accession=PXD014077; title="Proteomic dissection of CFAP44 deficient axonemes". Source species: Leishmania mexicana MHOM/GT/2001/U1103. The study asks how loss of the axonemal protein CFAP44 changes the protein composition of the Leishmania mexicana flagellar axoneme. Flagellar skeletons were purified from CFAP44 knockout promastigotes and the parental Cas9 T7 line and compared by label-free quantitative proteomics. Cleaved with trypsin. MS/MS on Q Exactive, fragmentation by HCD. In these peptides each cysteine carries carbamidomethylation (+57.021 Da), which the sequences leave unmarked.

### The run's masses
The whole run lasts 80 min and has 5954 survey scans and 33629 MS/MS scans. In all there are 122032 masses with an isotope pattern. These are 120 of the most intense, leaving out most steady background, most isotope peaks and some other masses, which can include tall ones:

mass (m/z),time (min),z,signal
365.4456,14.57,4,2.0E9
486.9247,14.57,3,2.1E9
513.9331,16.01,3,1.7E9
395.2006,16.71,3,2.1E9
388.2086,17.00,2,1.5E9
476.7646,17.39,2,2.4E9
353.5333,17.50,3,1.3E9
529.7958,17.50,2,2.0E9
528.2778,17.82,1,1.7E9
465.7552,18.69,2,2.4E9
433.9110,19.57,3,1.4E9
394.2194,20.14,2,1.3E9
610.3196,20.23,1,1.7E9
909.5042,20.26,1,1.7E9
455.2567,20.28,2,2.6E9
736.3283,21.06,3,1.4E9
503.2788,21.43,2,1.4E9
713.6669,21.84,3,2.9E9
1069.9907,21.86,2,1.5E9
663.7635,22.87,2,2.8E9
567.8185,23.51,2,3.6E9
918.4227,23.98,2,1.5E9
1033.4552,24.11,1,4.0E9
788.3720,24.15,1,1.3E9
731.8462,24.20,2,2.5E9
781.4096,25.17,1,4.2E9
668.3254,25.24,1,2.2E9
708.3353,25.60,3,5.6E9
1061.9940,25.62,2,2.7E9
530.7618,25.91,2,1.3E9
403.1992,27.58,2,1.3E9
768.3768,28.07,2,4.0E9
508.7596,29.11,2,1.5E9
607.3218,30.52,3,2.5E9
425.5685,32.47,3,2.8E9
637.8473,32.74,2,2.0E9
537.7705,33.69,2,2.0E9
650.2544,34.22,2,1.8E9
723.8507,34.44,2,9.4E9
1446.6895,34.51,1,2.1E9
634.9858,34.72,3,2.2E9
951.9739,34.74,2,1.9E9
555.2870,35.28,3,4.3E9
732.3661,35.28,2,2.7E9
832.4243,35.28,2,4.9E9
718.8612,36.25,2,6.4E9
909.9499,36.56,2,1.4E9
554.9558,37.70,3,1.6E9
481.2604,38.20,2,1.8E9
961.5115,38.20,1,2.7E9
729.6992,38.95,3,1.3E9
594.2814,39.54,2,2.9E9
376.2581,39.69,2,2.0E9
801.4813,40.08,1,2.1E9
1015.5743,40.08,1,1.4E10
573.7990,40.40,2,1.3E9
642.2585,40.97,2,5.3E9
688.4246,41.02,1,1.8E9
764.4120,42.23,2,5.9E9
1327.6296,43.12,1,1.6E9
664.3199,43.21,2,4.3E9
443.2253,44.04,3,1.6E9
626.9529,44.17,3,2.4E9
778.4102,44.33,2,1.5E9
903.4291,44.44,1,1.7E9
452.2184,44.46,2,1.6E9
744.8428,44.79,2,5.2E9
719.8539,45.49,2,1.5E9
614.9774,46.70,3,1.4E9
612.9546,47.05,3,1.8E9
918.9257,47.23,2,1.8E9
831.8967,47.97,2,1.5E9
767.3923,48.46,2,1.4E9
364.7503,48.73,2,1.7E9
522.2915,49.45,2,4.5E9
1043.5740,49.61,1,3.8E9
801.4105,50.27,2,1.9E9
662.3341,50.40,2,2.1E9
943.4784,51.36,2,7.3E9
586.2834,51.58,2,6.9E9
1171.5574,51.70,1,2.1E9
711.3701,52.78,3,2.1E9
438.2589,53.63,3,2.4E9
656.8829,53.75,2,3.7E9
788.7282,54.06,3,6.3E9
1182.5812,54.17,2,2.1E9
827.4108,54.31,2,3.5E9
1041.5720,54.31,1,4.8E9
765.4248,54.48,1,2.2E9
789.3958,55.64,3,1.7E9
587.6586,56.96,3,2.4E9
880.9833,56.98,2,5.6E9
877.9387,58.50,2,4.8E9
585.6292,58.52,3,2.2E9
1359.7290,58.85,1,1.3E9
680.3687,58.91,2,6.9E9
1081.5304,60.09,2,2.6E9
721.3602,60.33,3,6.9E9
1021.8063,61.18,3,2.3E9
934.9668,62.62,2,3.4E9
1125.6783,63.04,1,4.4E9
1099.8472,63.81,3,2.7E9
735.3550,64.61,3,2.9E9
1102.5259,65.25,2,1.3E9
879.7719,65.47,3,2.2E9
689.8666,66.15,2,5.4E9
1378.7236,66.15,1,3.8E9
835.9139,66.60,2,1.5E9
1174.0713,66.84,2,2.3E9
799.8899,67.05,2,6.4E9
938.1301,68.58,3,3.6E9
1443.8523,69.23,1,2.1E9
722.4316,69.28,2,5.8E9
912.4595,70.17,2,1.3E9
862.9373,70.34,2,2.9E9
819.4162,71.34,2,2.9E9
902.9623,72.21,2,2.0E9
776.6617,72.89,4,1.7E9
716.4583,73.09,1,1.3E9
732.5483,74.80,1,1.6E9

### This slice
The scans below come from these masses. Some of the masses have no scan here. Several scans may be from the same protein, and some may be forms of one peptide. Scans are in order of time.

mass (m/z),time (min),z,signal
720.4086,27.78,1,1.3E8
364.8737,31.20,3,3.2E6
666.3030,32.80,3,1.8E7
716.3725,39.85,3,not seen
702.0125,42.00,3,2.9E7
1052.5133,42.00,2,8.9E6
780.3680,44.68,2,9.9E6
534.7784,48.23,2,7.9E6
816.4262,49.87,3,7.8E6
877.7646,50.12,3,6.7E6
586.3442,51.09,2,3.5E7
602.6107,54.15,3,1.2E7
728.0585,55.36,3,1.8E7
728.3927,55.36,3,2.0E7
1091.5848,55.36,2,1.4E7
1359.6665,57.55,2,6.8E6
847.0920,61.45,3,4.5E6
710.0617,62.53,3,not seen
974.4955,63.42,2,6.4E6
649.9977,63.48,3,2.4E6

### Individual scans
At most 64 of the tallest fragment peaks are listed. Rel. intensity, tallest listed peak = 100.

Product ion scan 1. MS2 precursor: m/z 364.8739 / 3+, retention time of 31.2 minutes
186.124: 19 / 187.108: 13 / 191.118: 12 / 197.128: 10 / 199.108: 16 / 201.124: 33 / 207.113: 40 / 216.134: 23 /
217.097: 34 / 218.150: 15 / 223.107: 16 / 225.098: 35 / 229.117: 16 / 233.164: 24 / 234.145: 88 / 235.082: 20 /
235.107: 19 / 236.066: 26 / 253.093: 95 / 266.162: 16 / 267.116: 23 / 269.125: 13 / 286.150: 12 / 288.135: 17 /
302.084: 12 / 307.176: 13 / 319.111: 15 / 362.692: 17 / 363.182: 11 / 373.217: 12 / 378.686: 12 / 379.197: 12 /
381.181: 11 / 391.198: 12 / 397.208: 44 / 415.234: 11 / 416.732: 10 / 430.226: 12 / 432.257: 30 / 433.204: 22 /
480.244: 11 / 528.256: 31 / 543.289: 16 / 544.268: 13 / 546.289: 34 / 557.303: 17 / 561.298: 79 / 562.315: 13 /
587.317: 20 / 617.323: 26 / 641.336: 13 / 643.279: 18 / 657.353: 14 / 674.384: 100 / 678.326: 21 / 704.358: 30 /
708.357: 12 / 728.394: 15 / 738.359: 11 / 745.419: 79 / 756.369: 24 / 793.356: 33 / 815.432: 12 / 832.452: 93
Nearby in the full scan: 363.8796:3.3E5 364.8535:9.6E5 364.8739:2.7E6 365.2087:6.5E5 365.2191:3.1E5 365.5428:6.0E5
Peak labels:
y3+ 432.26
y4+ 561.30
y5+ 674.38
y6+ 745.42
y6++ 373.22
y7+ 832.45
y7++ 416.73
y3-NH3+ 415.23
y4-H2O+ 543.29
y4-NH3+ 544.27
y5-NH3+ 657.35
y6-NH3+ 728.39
y7-NH3+ 815.43
a2+ 233.16
Top candidate: IFSALEREK - confident

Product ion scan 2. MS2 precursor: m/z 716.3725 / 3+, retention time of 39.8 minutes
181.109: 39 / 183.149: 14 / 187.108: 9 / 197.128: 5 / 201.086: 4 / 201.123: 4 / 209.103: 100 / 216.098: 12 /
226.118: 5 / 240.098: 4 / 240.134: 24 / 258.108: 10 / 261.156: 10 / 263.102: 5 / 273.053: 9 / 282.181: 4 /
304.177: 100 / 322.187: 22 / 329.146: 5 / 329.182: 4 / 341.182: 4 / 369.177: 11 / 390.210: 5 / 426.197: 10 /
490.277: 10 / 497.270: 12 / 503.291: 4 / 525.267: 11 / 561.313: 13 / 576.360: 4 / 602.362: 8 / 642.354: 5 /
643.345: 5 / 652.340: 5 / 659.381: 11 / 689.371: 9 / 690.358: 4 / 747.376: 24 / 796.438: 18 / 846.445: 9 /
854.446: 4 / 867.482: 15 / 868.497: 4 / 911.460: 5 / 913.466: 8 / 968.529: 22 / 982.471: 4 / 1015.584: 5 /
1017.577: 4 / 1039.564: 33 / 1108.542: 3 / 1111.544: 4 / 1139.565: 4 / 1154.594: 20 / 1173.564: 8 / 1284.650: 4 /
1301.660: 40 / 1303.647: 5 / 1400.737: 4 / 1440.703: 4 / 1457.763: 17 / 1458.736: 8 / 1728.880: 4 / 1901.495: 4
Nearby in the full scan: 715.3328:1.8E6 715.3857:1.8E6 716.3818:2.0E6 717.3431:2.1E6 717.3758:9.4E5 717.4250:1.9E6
Peak labels:
y2+ 261.16
y4+ 503.29
y5+ 659.38
y6+ 796.44
y7+ 867.48
y8+ 968.53
y9+ 1039.56
y10+ 1154.59
y11+ 1301.66
y12+ 1400.74
y13+ 1457.76
y16+ 1728.88
y17++ 913.47
b2+ 209.10
b3+ 322.19
b5+ 490.28
b6+ 561.31
b7+ 690.36
b8+ 747.38
b9+ 846.45
b11+ 1108.54
y5-NH3+ 642.35
y6-NH3++ 390.21
y11-NH3+ 1284.65
b3-H2O+ 304.18
a2+ 181.11
internal-AE 201.09
internal-AEG-H2O 240.10
internal-PAA 240.13
internal-AEG 258.11
internal-FD 263.10
internal-ALP 282.18
internal-AAEG 329.15
internal-PAAE 369.18
internal-PAAEG 426.20
internal-PAAEGV 525.27
Top candidate: HALPAAEGVFDATAHRELNK - confident

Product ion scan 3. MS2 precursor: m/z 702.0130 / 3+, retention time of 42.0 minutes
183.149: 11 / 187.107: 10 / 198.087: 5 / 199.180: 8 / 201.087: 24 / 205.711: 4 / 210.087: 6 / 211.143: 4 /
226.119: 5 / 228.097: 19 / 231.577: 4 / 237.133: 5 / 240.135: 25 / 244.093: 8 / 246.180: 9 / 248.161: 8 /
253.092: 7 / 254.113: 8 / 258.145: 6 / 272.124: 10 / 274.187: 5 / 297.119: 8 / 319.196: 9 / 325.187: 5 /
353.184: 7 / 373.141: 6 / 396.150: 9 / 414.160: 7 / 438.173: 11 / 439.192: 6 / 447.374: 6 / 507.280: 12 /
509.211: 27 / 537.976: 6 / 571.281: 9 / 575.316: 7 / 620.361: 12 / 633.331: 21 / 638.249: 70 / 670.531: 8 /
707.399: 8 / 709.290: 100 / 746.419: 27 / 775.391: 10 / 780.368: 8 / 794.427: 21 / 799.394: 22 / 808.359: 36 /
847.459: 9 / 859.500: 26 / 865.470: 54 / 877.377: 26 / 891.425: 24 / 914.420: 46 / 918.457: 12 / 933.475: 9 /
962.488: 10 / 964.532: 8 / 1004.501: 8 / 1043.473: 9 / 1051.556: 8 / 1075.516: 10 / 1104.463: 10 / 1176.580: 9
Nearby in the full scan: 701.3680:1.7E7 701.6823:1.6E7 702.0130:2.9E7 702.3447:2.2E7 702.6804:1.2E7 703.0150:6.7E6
Peak labels:
y2+ 248.16
y3+ 319.20
y5+ 507.28
y6+ 620.36
y7+ 707.40
y8+ 794.43
y9+ 865.47
y10+ 964.53
y11+ 1051.56
b2+ 253.09
b4+ 438.17
b5+ 509.21
b6+ 638.25
b7+ 709.29
b8+ 808.36
y9-H2O+ 847.46
b9-H2O+ 877.38
b9-H2O++ 439.19
a8+ 780.37
internal-VS 187.11
internal-AE 201.09
internal-AVS-H2O 240.14
internal-AEA-H2O 254.11
internal-AVS 258.15
internal-AEA 272.12
Top candidate: HDANAEAVSASSVASSLSTATK - confident

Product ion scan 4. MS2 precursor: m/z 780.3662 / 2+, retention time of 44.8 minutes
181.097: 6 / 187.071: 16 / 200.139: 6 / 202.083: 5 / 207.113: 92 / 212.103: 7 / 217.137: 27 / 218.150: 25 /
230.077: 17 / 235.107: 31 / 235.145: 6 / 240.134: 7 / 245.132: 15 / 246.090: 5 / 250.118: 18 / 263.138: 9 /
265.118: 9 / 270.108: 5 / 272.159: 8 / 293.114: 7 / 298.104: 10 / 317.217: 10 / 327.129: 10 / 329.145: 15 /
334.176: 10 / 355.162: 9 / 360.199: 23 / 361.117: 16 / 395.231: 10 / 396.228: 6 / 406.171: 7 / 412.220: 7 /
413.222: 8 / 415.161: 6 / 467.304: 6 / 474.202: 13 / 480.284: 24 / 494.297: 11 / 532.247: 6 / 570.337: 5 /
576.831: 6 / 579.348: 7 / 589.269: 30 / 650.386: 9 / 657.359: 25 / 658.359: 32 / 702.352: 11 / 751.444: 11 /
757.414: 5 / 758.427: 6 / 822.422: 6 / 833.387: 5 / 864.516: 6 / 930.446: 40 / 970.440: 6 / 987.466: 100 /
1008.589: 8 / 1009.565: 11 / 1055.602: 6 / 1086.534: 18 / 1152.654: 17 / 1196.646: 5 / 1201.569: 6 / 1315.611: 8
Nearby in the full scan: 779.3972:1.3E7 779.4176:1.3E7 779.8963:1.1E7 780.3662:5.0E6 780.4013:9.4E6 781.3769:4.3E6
Peak labels:
y3+ 360.20
y5+ 532.25
y6+ 589.27
y7+ 702.35
y8+ 833.39
y9+ 930.45
y10+ 987.47
y11+ 1086.53
y12+ 1201.57
y13+ 1315.61
b2+ 245.13
b4+ 474.20
y10-NH3+ 970.44
a2+ 217.14
internal-GGD 230.08
internal-NDV 329.15
internal-MND 361.12
Top candidate: LMNDVGPMIGGDNAR - confident

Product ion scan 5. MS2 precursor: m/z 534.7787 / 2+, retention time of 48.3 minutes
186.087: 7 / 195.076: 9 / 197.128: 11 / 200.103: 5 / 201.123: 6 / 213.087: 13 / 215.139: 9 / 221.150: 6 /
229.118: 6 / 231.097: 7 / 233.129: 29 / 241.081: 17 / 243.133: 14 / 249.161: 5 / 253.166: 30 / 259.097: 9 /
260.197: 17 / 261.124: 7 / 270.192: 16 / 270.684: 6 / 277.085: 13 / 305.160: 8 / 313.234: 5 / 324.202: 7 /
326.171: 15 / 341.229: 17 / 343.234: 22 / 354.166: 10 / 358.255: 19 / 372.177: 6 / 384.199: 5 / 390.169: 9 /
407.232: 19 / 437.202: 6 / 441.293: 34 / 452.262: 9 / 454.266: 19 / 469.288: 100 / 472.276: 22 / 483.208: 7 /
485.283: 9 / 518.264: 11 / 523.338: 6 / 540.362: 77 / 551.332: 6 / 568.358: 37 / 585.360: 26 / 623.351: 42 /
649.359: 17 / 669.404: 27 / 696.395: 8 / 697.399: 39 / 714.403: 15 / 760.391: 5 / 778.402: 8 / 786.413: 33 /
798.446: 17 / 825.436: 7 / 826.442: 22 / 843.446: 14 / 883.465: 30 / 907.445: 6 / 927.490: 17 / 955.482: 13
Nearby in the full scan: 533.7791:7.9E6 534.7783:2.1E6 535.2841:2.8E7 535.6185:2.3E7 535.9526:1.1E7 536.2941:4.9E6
Peak labels:
y5+ 623.35
y6+ 786.41
y7+ 883.47
b2+ 186.09
y2-NH3+ 305.16
Top candidate: ANPYSTIFR - fairly confident
Likely co-fragmented peptide: LRAQVEEELEM[Oxidation]LK (3+), giving y2+ 260.20, b2+ 270.19, b3+ 341.23, y3+ 407.23, b4+ 469.29, b5+ 568.36, y5+ 649.36, b6+ 697.40, y6+ 778.40, b7+ 826.44, y7+ 907.45, b8+ 955.48

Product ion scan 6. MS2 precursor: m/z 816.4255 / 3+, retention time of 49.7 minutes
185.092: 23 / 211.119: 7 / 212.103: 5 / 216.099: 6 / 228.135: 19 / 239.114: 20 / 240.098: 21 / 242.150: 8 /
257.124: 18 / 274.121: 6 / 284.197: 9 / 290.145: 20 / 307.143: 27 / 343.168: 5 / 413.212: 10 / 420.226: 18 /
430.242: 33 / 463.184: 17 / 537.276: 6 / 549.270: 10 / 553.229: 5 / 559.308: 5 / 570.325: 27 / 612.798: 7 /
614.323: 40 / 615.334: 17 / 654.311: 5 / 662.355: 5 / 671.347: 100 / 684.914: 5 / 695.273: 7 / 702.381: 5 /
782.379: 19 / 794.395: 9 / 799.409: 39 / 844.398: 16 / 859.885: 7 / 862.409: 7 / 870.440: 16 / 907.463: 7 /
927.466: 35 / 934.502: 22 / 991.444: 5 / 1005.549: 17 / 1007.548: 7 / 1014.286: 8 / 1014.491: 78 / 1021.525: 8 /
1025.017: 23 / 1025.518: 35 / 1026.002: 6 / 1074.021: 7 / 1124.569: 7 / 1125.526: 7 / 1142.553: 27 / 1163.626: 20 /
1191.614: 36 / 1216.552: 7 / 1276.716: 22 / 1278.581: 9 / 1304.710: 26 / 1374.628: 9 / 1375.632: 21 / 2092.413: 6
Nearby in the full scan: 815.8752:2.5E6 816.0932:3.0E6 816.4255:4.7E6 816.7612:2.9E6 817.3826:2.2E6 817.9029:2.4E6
Peak labels:
y4+ 430.24
y6+ 614.32
y7+ 671.35
y8+ 799.41
y9+ 870.44
y10+ 927.47
y11+ 1014.49
y12+ 1142.55
y20++ 1025.02
b3+ 284.20
b9+ 934.50
b10+ 1005.55
b11+ 1191.61
b12+ 1304.71
y4-NH3+ 413.21
y7-NH3+ 654.31
y8-NH3+ 782.38
y12-NH3+ 1125.53
a11+ 1163.63
a12+ 1276.72
internal-PS 185.09
internal-NP 212.10
internal-QS 216.10
internal-LN 228.14
internal-LQ 242.15
internal-GAQ 257.12
internal-PPRAD 537.28
y20++ isotope 1025.52
Top candidate: VALNPPRADAWLQSGAQGPSPASR isolated at M+1 - confident

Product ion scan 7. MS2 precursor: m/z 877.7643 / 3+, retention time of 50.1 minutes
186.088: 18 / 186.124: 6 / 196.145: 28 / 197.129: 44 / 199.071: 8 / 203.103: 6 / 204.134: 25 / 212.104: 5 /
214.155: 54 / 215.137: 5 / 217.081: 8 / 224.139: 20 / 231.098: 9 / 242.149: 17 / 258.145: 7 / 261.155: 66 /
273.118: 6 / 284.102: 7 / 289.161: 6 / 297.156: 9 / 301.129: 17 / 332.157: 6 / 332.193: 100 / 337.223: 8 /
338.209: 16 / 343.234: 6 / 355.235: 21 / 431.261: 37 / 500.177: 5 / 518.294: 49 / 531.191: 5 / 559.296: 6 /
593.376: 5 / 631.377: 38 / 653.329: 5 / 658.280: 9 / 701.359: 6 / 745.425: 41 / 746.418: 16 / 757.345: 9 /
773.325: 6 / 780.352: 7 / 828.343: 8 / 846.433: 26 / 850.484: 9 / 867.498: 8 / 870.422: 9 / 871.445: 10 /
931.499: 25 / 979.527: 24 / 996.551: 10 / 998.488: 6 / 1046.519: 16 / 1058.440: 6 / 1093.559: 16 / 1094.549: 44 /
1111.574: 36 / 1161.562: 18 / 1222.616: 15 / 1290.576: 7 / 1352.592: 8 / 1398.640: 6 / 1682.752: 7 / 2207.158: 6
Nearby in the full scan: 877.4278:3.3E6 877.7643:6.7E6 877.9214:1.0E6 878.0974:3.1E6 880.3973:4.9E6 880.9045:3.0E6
Peak labels:
y2+ 204.13
y3+ 261.16
y4+ 332.19
y5+ 431.26
y6+ 518.29
y7+ 631.38
y8+ 745.43
y9+ 931.50
y10+ 1046.52
y11+ 1161.56
b2+ 242.15
b3+ 355.24
b7+ 867.50
b8+ 996.55
b9+ 1111.57
y2-H2O+ 186.12
b2-H2O+ 224.14
b3-H2O+ 337.22
b3-NH3+ 338.21
b5-NH3+ 593.38
b7-NH3+ 850.48
b8-NH3+ 979.53
b9-H2O+ 1093.56
b9-NH3+ 1094.55
b10-NH3+ 1222.62
b14-NH3+ 1682.75
a2+ 214.16
internal-AGG 186.09
internal-TE-CO 203.10
internal-TE 231.10
internal-SVA 258.15
internal-WN 301.13
Top candidate: QLLVRQEEDQTEDDWNLSVAGGK isolated at M+1 - confident

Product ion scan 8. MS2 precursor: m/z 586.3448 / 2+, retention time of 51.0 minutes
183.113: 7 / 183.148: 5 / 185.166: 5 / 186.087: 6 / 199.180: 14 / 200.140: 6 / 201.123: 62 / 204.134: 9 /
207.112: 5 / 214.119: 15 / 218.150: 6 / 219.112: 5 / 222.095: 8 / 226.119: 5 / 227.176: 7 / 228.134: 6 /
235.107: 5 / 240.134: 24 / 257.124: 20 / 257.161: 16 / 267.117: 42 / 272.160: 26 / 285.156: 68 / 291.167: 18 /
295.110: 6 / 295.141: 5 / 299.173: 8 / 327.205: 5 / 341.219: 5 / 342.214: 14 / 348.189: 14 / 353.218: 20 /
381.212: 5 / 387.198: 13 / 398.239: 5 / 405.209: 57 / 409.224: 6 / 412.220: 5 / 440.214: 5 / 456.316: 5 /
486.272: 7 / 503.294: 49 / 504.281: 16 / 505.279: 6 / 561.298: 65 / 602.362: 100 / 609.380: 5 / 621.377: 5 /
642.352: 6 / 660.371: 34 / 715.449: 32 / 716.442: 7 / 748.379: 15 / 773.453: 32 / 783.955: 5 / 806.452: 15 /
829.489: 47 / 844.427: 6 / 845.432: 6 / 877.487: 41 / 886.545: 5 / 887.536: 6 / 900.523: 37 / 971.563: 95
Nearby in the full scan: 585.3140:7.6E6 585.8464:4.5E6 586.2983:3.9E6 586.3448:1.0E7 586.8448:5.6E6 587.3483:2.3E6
Peak labels:
y5+ 503.29
y6+ 602.36
y7+ 715.45
y8+ 829.49
y9+ 900.52
y10+ 971.56
b2+ 201.12
b3+ 272.16
y3-NH3+ 342.21
y5-NH3+ 486.27
b2-H2O+ 183.11
b5-NH3+ 440.21
internal-AAN 257.12
internal-ANI 299.17
internal-NIV 327.21
internal-ANIV 398.24
Top candidate: TVAANIVGSLAR - confident

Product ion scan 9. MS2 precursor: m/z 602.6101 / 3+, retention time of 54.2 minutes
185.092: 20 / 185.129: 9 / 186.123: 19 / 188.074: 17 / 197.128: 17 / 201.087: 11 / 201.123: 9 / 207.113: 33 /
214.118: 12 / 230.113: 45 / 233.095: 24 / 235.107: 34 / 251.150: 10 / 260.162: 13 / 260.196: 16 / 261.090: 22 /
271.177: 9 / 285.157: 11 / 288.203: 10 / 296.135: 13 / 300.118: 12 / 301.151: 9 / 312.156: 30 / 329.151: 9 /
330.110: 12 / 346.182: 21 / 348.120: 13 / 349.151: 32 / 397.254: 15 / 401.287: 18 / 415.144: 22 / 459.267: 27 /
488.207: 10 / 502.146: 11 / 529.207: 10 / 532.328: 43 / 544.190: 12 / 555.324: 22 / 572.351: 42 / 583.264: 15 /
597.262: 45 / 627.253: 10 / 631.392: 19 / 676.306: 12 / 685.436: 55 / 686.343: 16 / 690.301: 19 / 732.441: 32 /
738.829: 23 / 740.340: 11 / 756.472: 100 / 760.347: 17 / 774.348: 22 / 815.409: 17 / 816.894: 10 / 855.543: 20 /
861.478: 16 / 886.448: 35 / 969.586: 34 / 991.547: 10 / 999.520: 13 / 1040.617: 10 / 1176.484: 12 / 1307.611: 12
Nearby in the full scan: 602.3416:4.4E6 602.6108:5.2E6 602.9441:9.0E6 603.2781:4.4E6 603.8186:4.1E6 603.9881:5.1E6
Peak labels:
y2+ 260.20
y3+ 397.25
y5+ 555.32
y7+ 815.41
y8+ 886.45
y9+ 999.52
b2+ 261.09
b3+ 348.12
b3-H2O+ 330.11
a2+ 233.10
Top candidate: MESMQAEIAEMGTHIK - fairly confident

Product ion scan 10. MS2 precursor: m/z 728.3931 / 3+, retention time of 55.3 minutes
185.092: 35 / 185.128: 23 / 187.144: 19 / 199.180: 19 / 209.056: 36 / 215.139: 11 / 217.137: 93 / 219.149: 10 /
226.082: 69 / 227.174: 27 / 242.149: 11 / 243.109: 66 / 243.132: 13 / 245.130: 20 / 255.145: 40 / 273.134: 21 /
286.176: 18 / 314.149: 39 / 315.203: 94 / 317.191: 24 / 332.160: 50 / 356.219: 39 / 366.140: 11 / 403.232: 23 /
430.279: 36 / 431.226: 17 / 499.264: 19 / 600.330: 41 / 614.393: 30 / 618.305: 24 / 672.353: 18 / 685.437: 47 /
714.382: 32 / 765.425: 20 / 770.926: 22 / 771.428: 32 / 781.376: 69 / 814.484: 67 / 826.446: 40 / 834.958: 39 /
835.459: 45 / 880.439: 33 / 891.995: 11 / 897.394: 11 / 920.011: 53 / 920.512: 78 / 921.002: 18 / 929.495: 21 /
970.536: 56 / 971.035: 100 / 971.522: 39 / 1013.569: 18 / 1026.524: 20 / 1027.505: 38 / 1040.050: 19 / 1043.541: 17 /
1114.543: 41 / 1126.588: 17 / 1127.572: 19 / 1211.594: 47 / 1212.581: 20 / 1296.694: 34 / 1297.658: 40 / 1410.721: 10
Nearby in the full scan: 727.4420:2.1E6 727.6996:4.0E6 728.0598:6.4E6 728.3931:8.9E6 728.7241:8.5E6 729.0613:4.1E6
Peak labels:
y3+ 317.19
y4+ 430.28
y6+ 614.39
y7+ 685.44
y8+ 814.48
y9+ 929.50
y10+ 1043.54
y11++ 600.33
y13++ 714.38
y14++ 770.93
y15++ 834.96
y17++ 920.01
y18++ 970.54
b2+ 243.11
y10-NH3+ 1026.52
y12-NH3+ 1297.66
y13-NH3+ 1410.72
y15-NH3++ 826.45
b2-NH3+ 226.08
internal-IDRN 499.26
y14++ isotope 771.43
y15++ isotope 835.46
y17++ isotope 920.51
y18++ isotope 971.04
Top candidate: NQTGIQLIDRNDEAALLAAR isolated at M+1 - confident

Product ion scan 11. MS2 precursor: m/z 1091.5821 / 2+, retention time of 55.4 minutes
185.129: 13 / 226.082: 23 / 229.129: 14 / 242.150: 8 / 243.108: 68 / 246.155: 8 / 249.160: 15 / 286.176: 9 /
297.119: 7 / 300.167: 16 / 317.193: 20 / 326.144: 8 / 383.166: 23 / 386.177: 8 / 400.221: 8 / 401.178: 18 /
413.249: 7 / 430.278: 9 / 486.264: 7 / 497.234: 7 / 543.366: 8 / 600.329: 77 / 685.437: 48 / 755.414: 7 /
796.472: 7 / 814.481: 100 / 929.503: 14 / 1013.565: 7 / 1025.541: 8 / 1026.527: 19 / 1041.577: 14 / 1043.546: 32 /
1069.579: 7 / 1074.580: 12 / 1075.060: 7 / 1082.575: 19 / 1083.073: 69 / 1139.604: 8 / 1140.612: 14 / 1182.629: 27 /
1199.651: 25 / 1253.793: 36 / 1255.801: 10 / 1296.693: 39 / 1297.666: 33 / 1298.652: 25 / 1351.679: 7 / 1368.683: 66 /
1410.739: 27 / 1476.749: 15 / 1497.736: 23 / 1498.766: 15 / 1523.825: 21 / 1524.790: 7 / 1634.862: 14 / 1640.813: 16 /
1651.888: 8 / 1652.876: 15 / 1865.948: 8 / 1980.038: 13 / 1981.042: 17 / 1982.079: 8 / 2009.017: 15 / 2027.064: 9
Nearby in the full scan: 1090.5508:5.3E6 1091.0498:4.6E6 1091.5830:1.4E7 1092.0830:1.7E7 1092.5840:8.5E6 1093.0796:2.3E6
Peak labels:
y2+ 246.16
y3+ 317.19
y4+ 430.28
y5+ 543.37
y7+ 685.44
y8+ 814.48
y9+ 929.50
y10+ 1043.55
y11+ 1199.65
y11++ 600.33
b2+ 243.11
b4+ 401.18
b7+ 755.41
b10+ 1139.60
b12+ 1368.68
b13+ 1497.74
b17+ 1865.95
y2-NH3+ 229.13
y3-NH3+ 300.17
y4-NH3+ 413.25
y8-H2O+ 796.47
y10-H2O+ 1025.54
y10-NH3+ 1026.53
y11-NH3+ 1182.63
y13-NH3+ 1410.74
y14-NH3+ 1523.83
y15-NH3+ 1651.89
b2-NH3+ 226.08
b3-H2O+ 326.14
b4-H2O+ 383.17
b5-NH3+ 497.23
precursor-H2O++ 1082.58
precursor-NH3++ 1083.07
internal-AL 185.13
internal-IQ 242.15
internal-DRN 386.18
internal-QTGI 400.22
Top candidate: NQTGIQLIDRNDEAALLAAR - confident

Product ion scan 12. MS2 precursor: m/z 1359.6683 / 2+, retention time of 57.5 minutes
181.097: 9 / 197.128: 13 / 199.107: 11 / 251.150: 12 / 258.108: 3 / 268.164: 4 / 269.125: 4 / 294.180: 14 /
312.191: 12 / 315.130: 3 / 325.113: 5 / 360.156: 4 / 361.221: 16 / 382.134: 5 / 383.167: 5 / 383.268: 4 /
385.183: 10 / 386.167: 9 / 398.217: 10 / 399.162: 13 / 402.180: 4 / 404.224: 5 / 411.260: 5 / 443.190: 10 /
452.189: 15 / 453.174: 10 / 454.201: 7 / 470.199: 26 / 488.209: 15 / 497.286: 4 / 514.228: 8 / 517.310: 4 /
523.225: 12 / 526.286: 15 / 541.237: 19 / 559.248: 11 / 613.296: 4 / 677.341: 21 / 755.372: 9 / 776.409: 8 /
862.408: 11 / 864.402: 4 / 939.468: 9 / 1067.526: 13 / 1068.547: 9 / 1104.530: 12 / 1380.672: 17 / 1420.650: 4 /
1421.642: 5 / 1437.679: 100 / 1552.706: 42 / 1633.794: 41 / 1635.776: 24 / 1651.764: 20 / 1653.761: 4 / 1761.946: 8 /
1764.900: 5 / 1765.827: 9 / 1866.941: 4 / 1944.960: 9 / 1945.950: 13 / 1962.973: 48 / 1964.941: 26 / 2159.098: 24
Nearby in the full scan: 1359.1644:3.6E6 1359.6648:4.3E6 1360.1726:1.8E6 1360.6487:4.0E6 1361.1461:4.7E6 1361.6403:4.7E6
Peak labels:
y3+ 404.22
y4+ 517.31
y5+ 677.34
y6+ 776.41
y7+ 939.47
y8+ 1067.53
y11+ 1380.67
y12+ 1437.68
y13+ 1552.71
y14+ 1651.76
y17+ 1962.97
y19+ 2159.10
b5+ 360.16
b7+ 488.21
b8+ 559.25
b10+ 755.37
y12-NH3+ 1420.65
y14-H2O+ 1633.79
y17-H2O+ 1944.96
y17-NH3+ 1945.95
b6-H2O+ 399.16
b7-H2O+ 470.20
b8-H2O+ 541.24
internal-PT-H2O 181.10
internal-PV 197.13
internal-PT 199.11
internal-EQ 258.11
internal-APV 268.16
internal-PVP 294.18
internal-PTL 312.19
internal-CLQ 402.18
internal-VPTL 411.26
internal-PTLVD 526.29
y12-NH3+ isotope 1421.64
Top candidate: SSGGAGAAPVPTLVDGPSEQYVCLQTR isolated at M+1 - confident

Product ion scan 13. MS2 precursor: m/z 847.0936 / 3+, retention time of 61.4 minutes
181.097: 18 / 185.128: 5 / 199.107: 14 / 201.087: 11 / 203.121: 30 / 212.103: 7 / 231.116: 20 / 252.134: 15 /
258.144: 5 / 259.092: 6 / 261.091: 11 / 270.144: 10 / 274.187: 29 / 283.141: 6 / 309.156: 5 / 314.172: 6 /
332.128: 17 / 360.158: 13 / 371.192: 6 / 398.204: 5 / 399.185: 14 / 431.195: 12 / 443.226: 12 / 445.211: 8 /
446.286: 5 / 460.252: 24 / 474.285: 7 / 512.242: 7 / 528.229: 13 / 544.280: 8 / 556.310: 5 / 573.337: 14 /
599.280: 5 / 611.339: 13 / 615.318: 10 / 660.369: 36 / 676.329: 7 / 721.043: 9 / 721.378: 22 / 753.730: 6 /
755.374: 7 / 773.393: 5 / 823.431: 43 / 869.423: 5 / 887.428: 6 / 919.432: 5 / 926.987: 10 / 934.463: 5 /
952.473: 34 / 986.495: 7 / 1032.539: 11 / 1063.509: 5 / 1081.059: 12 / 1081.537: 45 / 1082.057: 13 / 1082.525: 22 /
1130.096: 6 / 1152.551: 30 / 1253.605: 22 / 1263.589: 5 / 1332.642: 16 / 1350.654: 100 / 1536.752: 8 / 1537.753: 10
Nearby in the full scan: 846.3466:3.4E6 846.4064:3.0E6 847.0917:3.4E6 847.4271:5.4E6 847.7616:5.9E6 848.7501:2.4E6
Peak labels: no assignments
Top candidate: not identified

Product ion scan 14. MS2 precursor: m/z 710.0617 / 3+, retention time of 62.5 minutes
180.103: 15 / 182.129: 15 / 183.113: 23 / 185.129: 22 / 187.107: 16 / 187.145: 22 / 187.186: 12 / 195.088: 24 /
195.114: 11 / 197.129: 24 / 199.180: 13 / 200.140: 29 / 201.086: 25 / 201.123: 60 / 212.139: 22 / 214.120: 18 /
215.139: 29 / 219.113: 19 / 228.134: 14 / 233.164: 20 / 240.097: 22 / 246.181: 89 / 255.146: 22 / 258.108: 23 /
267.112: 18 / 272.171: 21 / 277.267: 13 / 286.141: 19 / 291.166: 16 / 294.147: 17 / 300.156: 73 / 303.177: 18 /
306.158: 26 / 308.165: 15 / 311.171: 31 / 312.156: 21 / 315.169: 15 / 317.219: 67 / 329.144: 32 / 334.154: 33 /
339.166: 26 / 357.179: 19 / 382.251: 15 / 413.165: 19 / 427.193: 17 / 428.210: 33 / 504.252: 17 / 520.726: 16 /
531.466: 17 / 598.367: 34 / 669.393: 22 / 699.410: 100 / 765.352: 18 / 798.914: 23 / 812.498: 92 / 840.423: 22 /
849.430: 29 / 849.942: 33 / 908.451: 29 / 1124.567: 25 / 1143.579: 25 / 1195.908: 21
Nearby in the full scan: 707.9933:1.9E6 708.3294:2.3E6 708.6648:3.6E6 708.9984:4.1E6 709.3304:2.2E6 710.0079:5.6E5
Peak labels:
y2+ 246.18
y3+ 317.22
b2+ 200.14
b6+ 669.39
b14++ 798.91
b2-H2O+ 182.13
b2-NH3+ 183.11
b3-H2O+ 311.17
b3-NH3+ 312.16
internal-AEQ 329.14
internal-EQV-H2O 339.17
internal-EQV 357.18
Top candidate: KAEQVLAEIREAEETIAVK isolated at M+1 - leaning

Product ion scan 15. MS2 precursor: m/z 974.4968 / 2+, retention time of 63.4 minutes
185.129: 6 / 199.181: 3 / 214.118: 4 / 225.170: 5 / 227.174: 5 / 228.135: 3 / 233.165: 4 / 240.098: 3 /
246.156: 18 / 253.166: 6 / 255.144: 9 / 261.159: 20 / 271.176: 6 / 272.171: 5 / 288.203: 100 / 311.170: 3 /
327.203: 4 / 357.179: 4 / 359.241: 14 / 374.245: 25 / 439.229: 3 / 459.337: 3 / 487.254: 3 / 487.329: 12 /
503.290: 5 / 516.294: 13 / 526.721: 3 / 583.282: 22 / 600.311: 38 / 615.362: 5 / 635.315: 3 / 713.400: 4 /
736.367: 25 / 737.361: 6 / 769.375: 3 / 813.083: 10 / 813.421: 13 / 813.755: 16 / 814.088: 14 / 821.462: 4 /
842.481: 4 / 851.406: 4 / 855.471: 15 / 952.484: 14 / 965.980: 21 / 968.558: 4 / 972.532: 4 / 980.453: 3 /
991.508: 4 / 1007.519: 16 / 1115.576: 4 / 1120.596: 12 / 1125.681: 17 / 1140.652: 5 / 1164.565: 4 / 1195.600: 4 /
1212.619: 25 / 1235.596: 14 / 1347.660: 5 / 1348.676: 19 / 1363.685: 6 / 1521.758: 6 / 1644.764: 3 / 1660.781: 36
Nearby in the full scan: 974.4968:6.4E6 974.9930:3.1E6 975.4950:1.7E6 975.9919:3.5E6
Peak labels:
y2+ 288.20
y5+ 635.32
y6+ 736.37
y7+ 851.41
y8+ 980.45
y10+ 1164.57
y11+ 1235.60
y12+ 1348.68
b5+ 600.31
b6+ 713.40
b8+ 855.47
b9+ 968.56
b11+ 1212.62
b15+ 1660.78
y2-NH3+ 271.18
y4-NH3+ 487.25
b2-NH3+ 253.17
b5-NH3+ 583.28
b11-NH3+ 1195.60
precursor-NH3++ 965.98
internal-IA 185.13
internal-LN 228.14
Top candidate: RLNTDIAAIEDTMTDLR - confident

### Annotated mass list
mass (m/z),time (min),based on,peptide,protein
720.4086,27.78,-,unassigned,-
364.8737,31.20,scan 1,IFSALEREK,Uncharacterized protein (E9B537)
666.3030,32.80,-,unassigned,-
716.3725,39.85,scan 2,HALPAAEGVFDATAHRELNK,Uncharacterized protein (E9B583)
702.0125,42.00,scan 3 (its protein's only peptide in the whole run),HDANAEAVSASSVASSLSTATK,Uncharacterized protein (E9AZD7) (rests on one peptide)
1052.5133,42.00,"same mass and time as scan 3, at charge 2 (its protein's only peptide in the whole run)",HDANAEAVSASSVASSLSTATK,Uncharacterized protein (E9AZD7) (rests on one peptide)
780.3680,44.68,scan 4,LMNDVGPMIGGDNAR,Importin beta-1 subunit (E9B4L7)
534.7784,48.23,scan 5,ANPYSTIFR,Uncharacterized protein (E9B583)
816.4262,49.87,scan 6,VALNPPRADAWLQSGAQGPSPASR isolated at M+1,Uncharacterized protein (E9B537)
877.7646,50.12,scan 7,QLLVRQEEDQTEDDWNLSVAGGK isolated at M+1,Importin beta-1 subunit (E9B4L7)
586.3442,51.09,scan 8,TVAANIVGSLAR,Importin beta-1 subunit (E9B4L7)
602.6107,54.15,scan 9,MESMQAEIAEMGTHIK,Uncharacterized protein (E9B537)
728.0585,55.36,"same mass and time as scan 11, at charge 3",NQTGIQLIDRNDEAALLAAR,Uncharacterized protein (E9B537)
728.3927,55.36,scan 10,NQTGIQLIDRNDEAALLAAR isolated at M+1,Uncharacterized protein (E9B537)
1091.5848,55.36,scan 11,NQTGIQLIDRNDEAALLAAR,Uncharacterized protein (E9B537)
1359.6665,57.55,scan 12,SSGGAGAAPVPTLVDGPSEQYVCLQTR isolated at M+1,Uncharacterized protein (E9B537)
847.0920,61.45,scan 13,unassigned,-
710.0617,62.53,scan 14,KAEQVLAEIREAEETIAVK isolated at M+1 (uncertain),"Uncharacterized protein (E9B537), if the peptide is right"
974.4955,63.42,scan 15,RLNTDIAAIEDTMTDLR,Uncharacterized protein (E9B537)
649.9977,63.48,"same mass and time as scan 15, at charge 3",RLNTDIAAIEDTMTDLR,Uncharacterized protein (E9B537)

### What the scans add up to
- Scans 1, 6, 9, 10, 11, 12 and 15: 6 peptides of Uncharacterized protein (LMXM_33_2480, E9B537). These scans cover residues 159-174, 347-355, 595-611, 622-641, 778-804 and 988-1011 of its 1073 residues. Scan 14 may belong here too.
- Scans 2 and 5: 2 peptides of Uncharacterized protein (LMXM_33_2940, E9B583). These scans cover residues 172-191 and 272-280 of its 294 residues.
- Scans 4, 7 and 8: 3 peptides of Importin beta-1 subunit (LMXM_33_0490, E9B4L7). These scans cover residues 111-122, 324-346 and 452-466 of its 870 residues.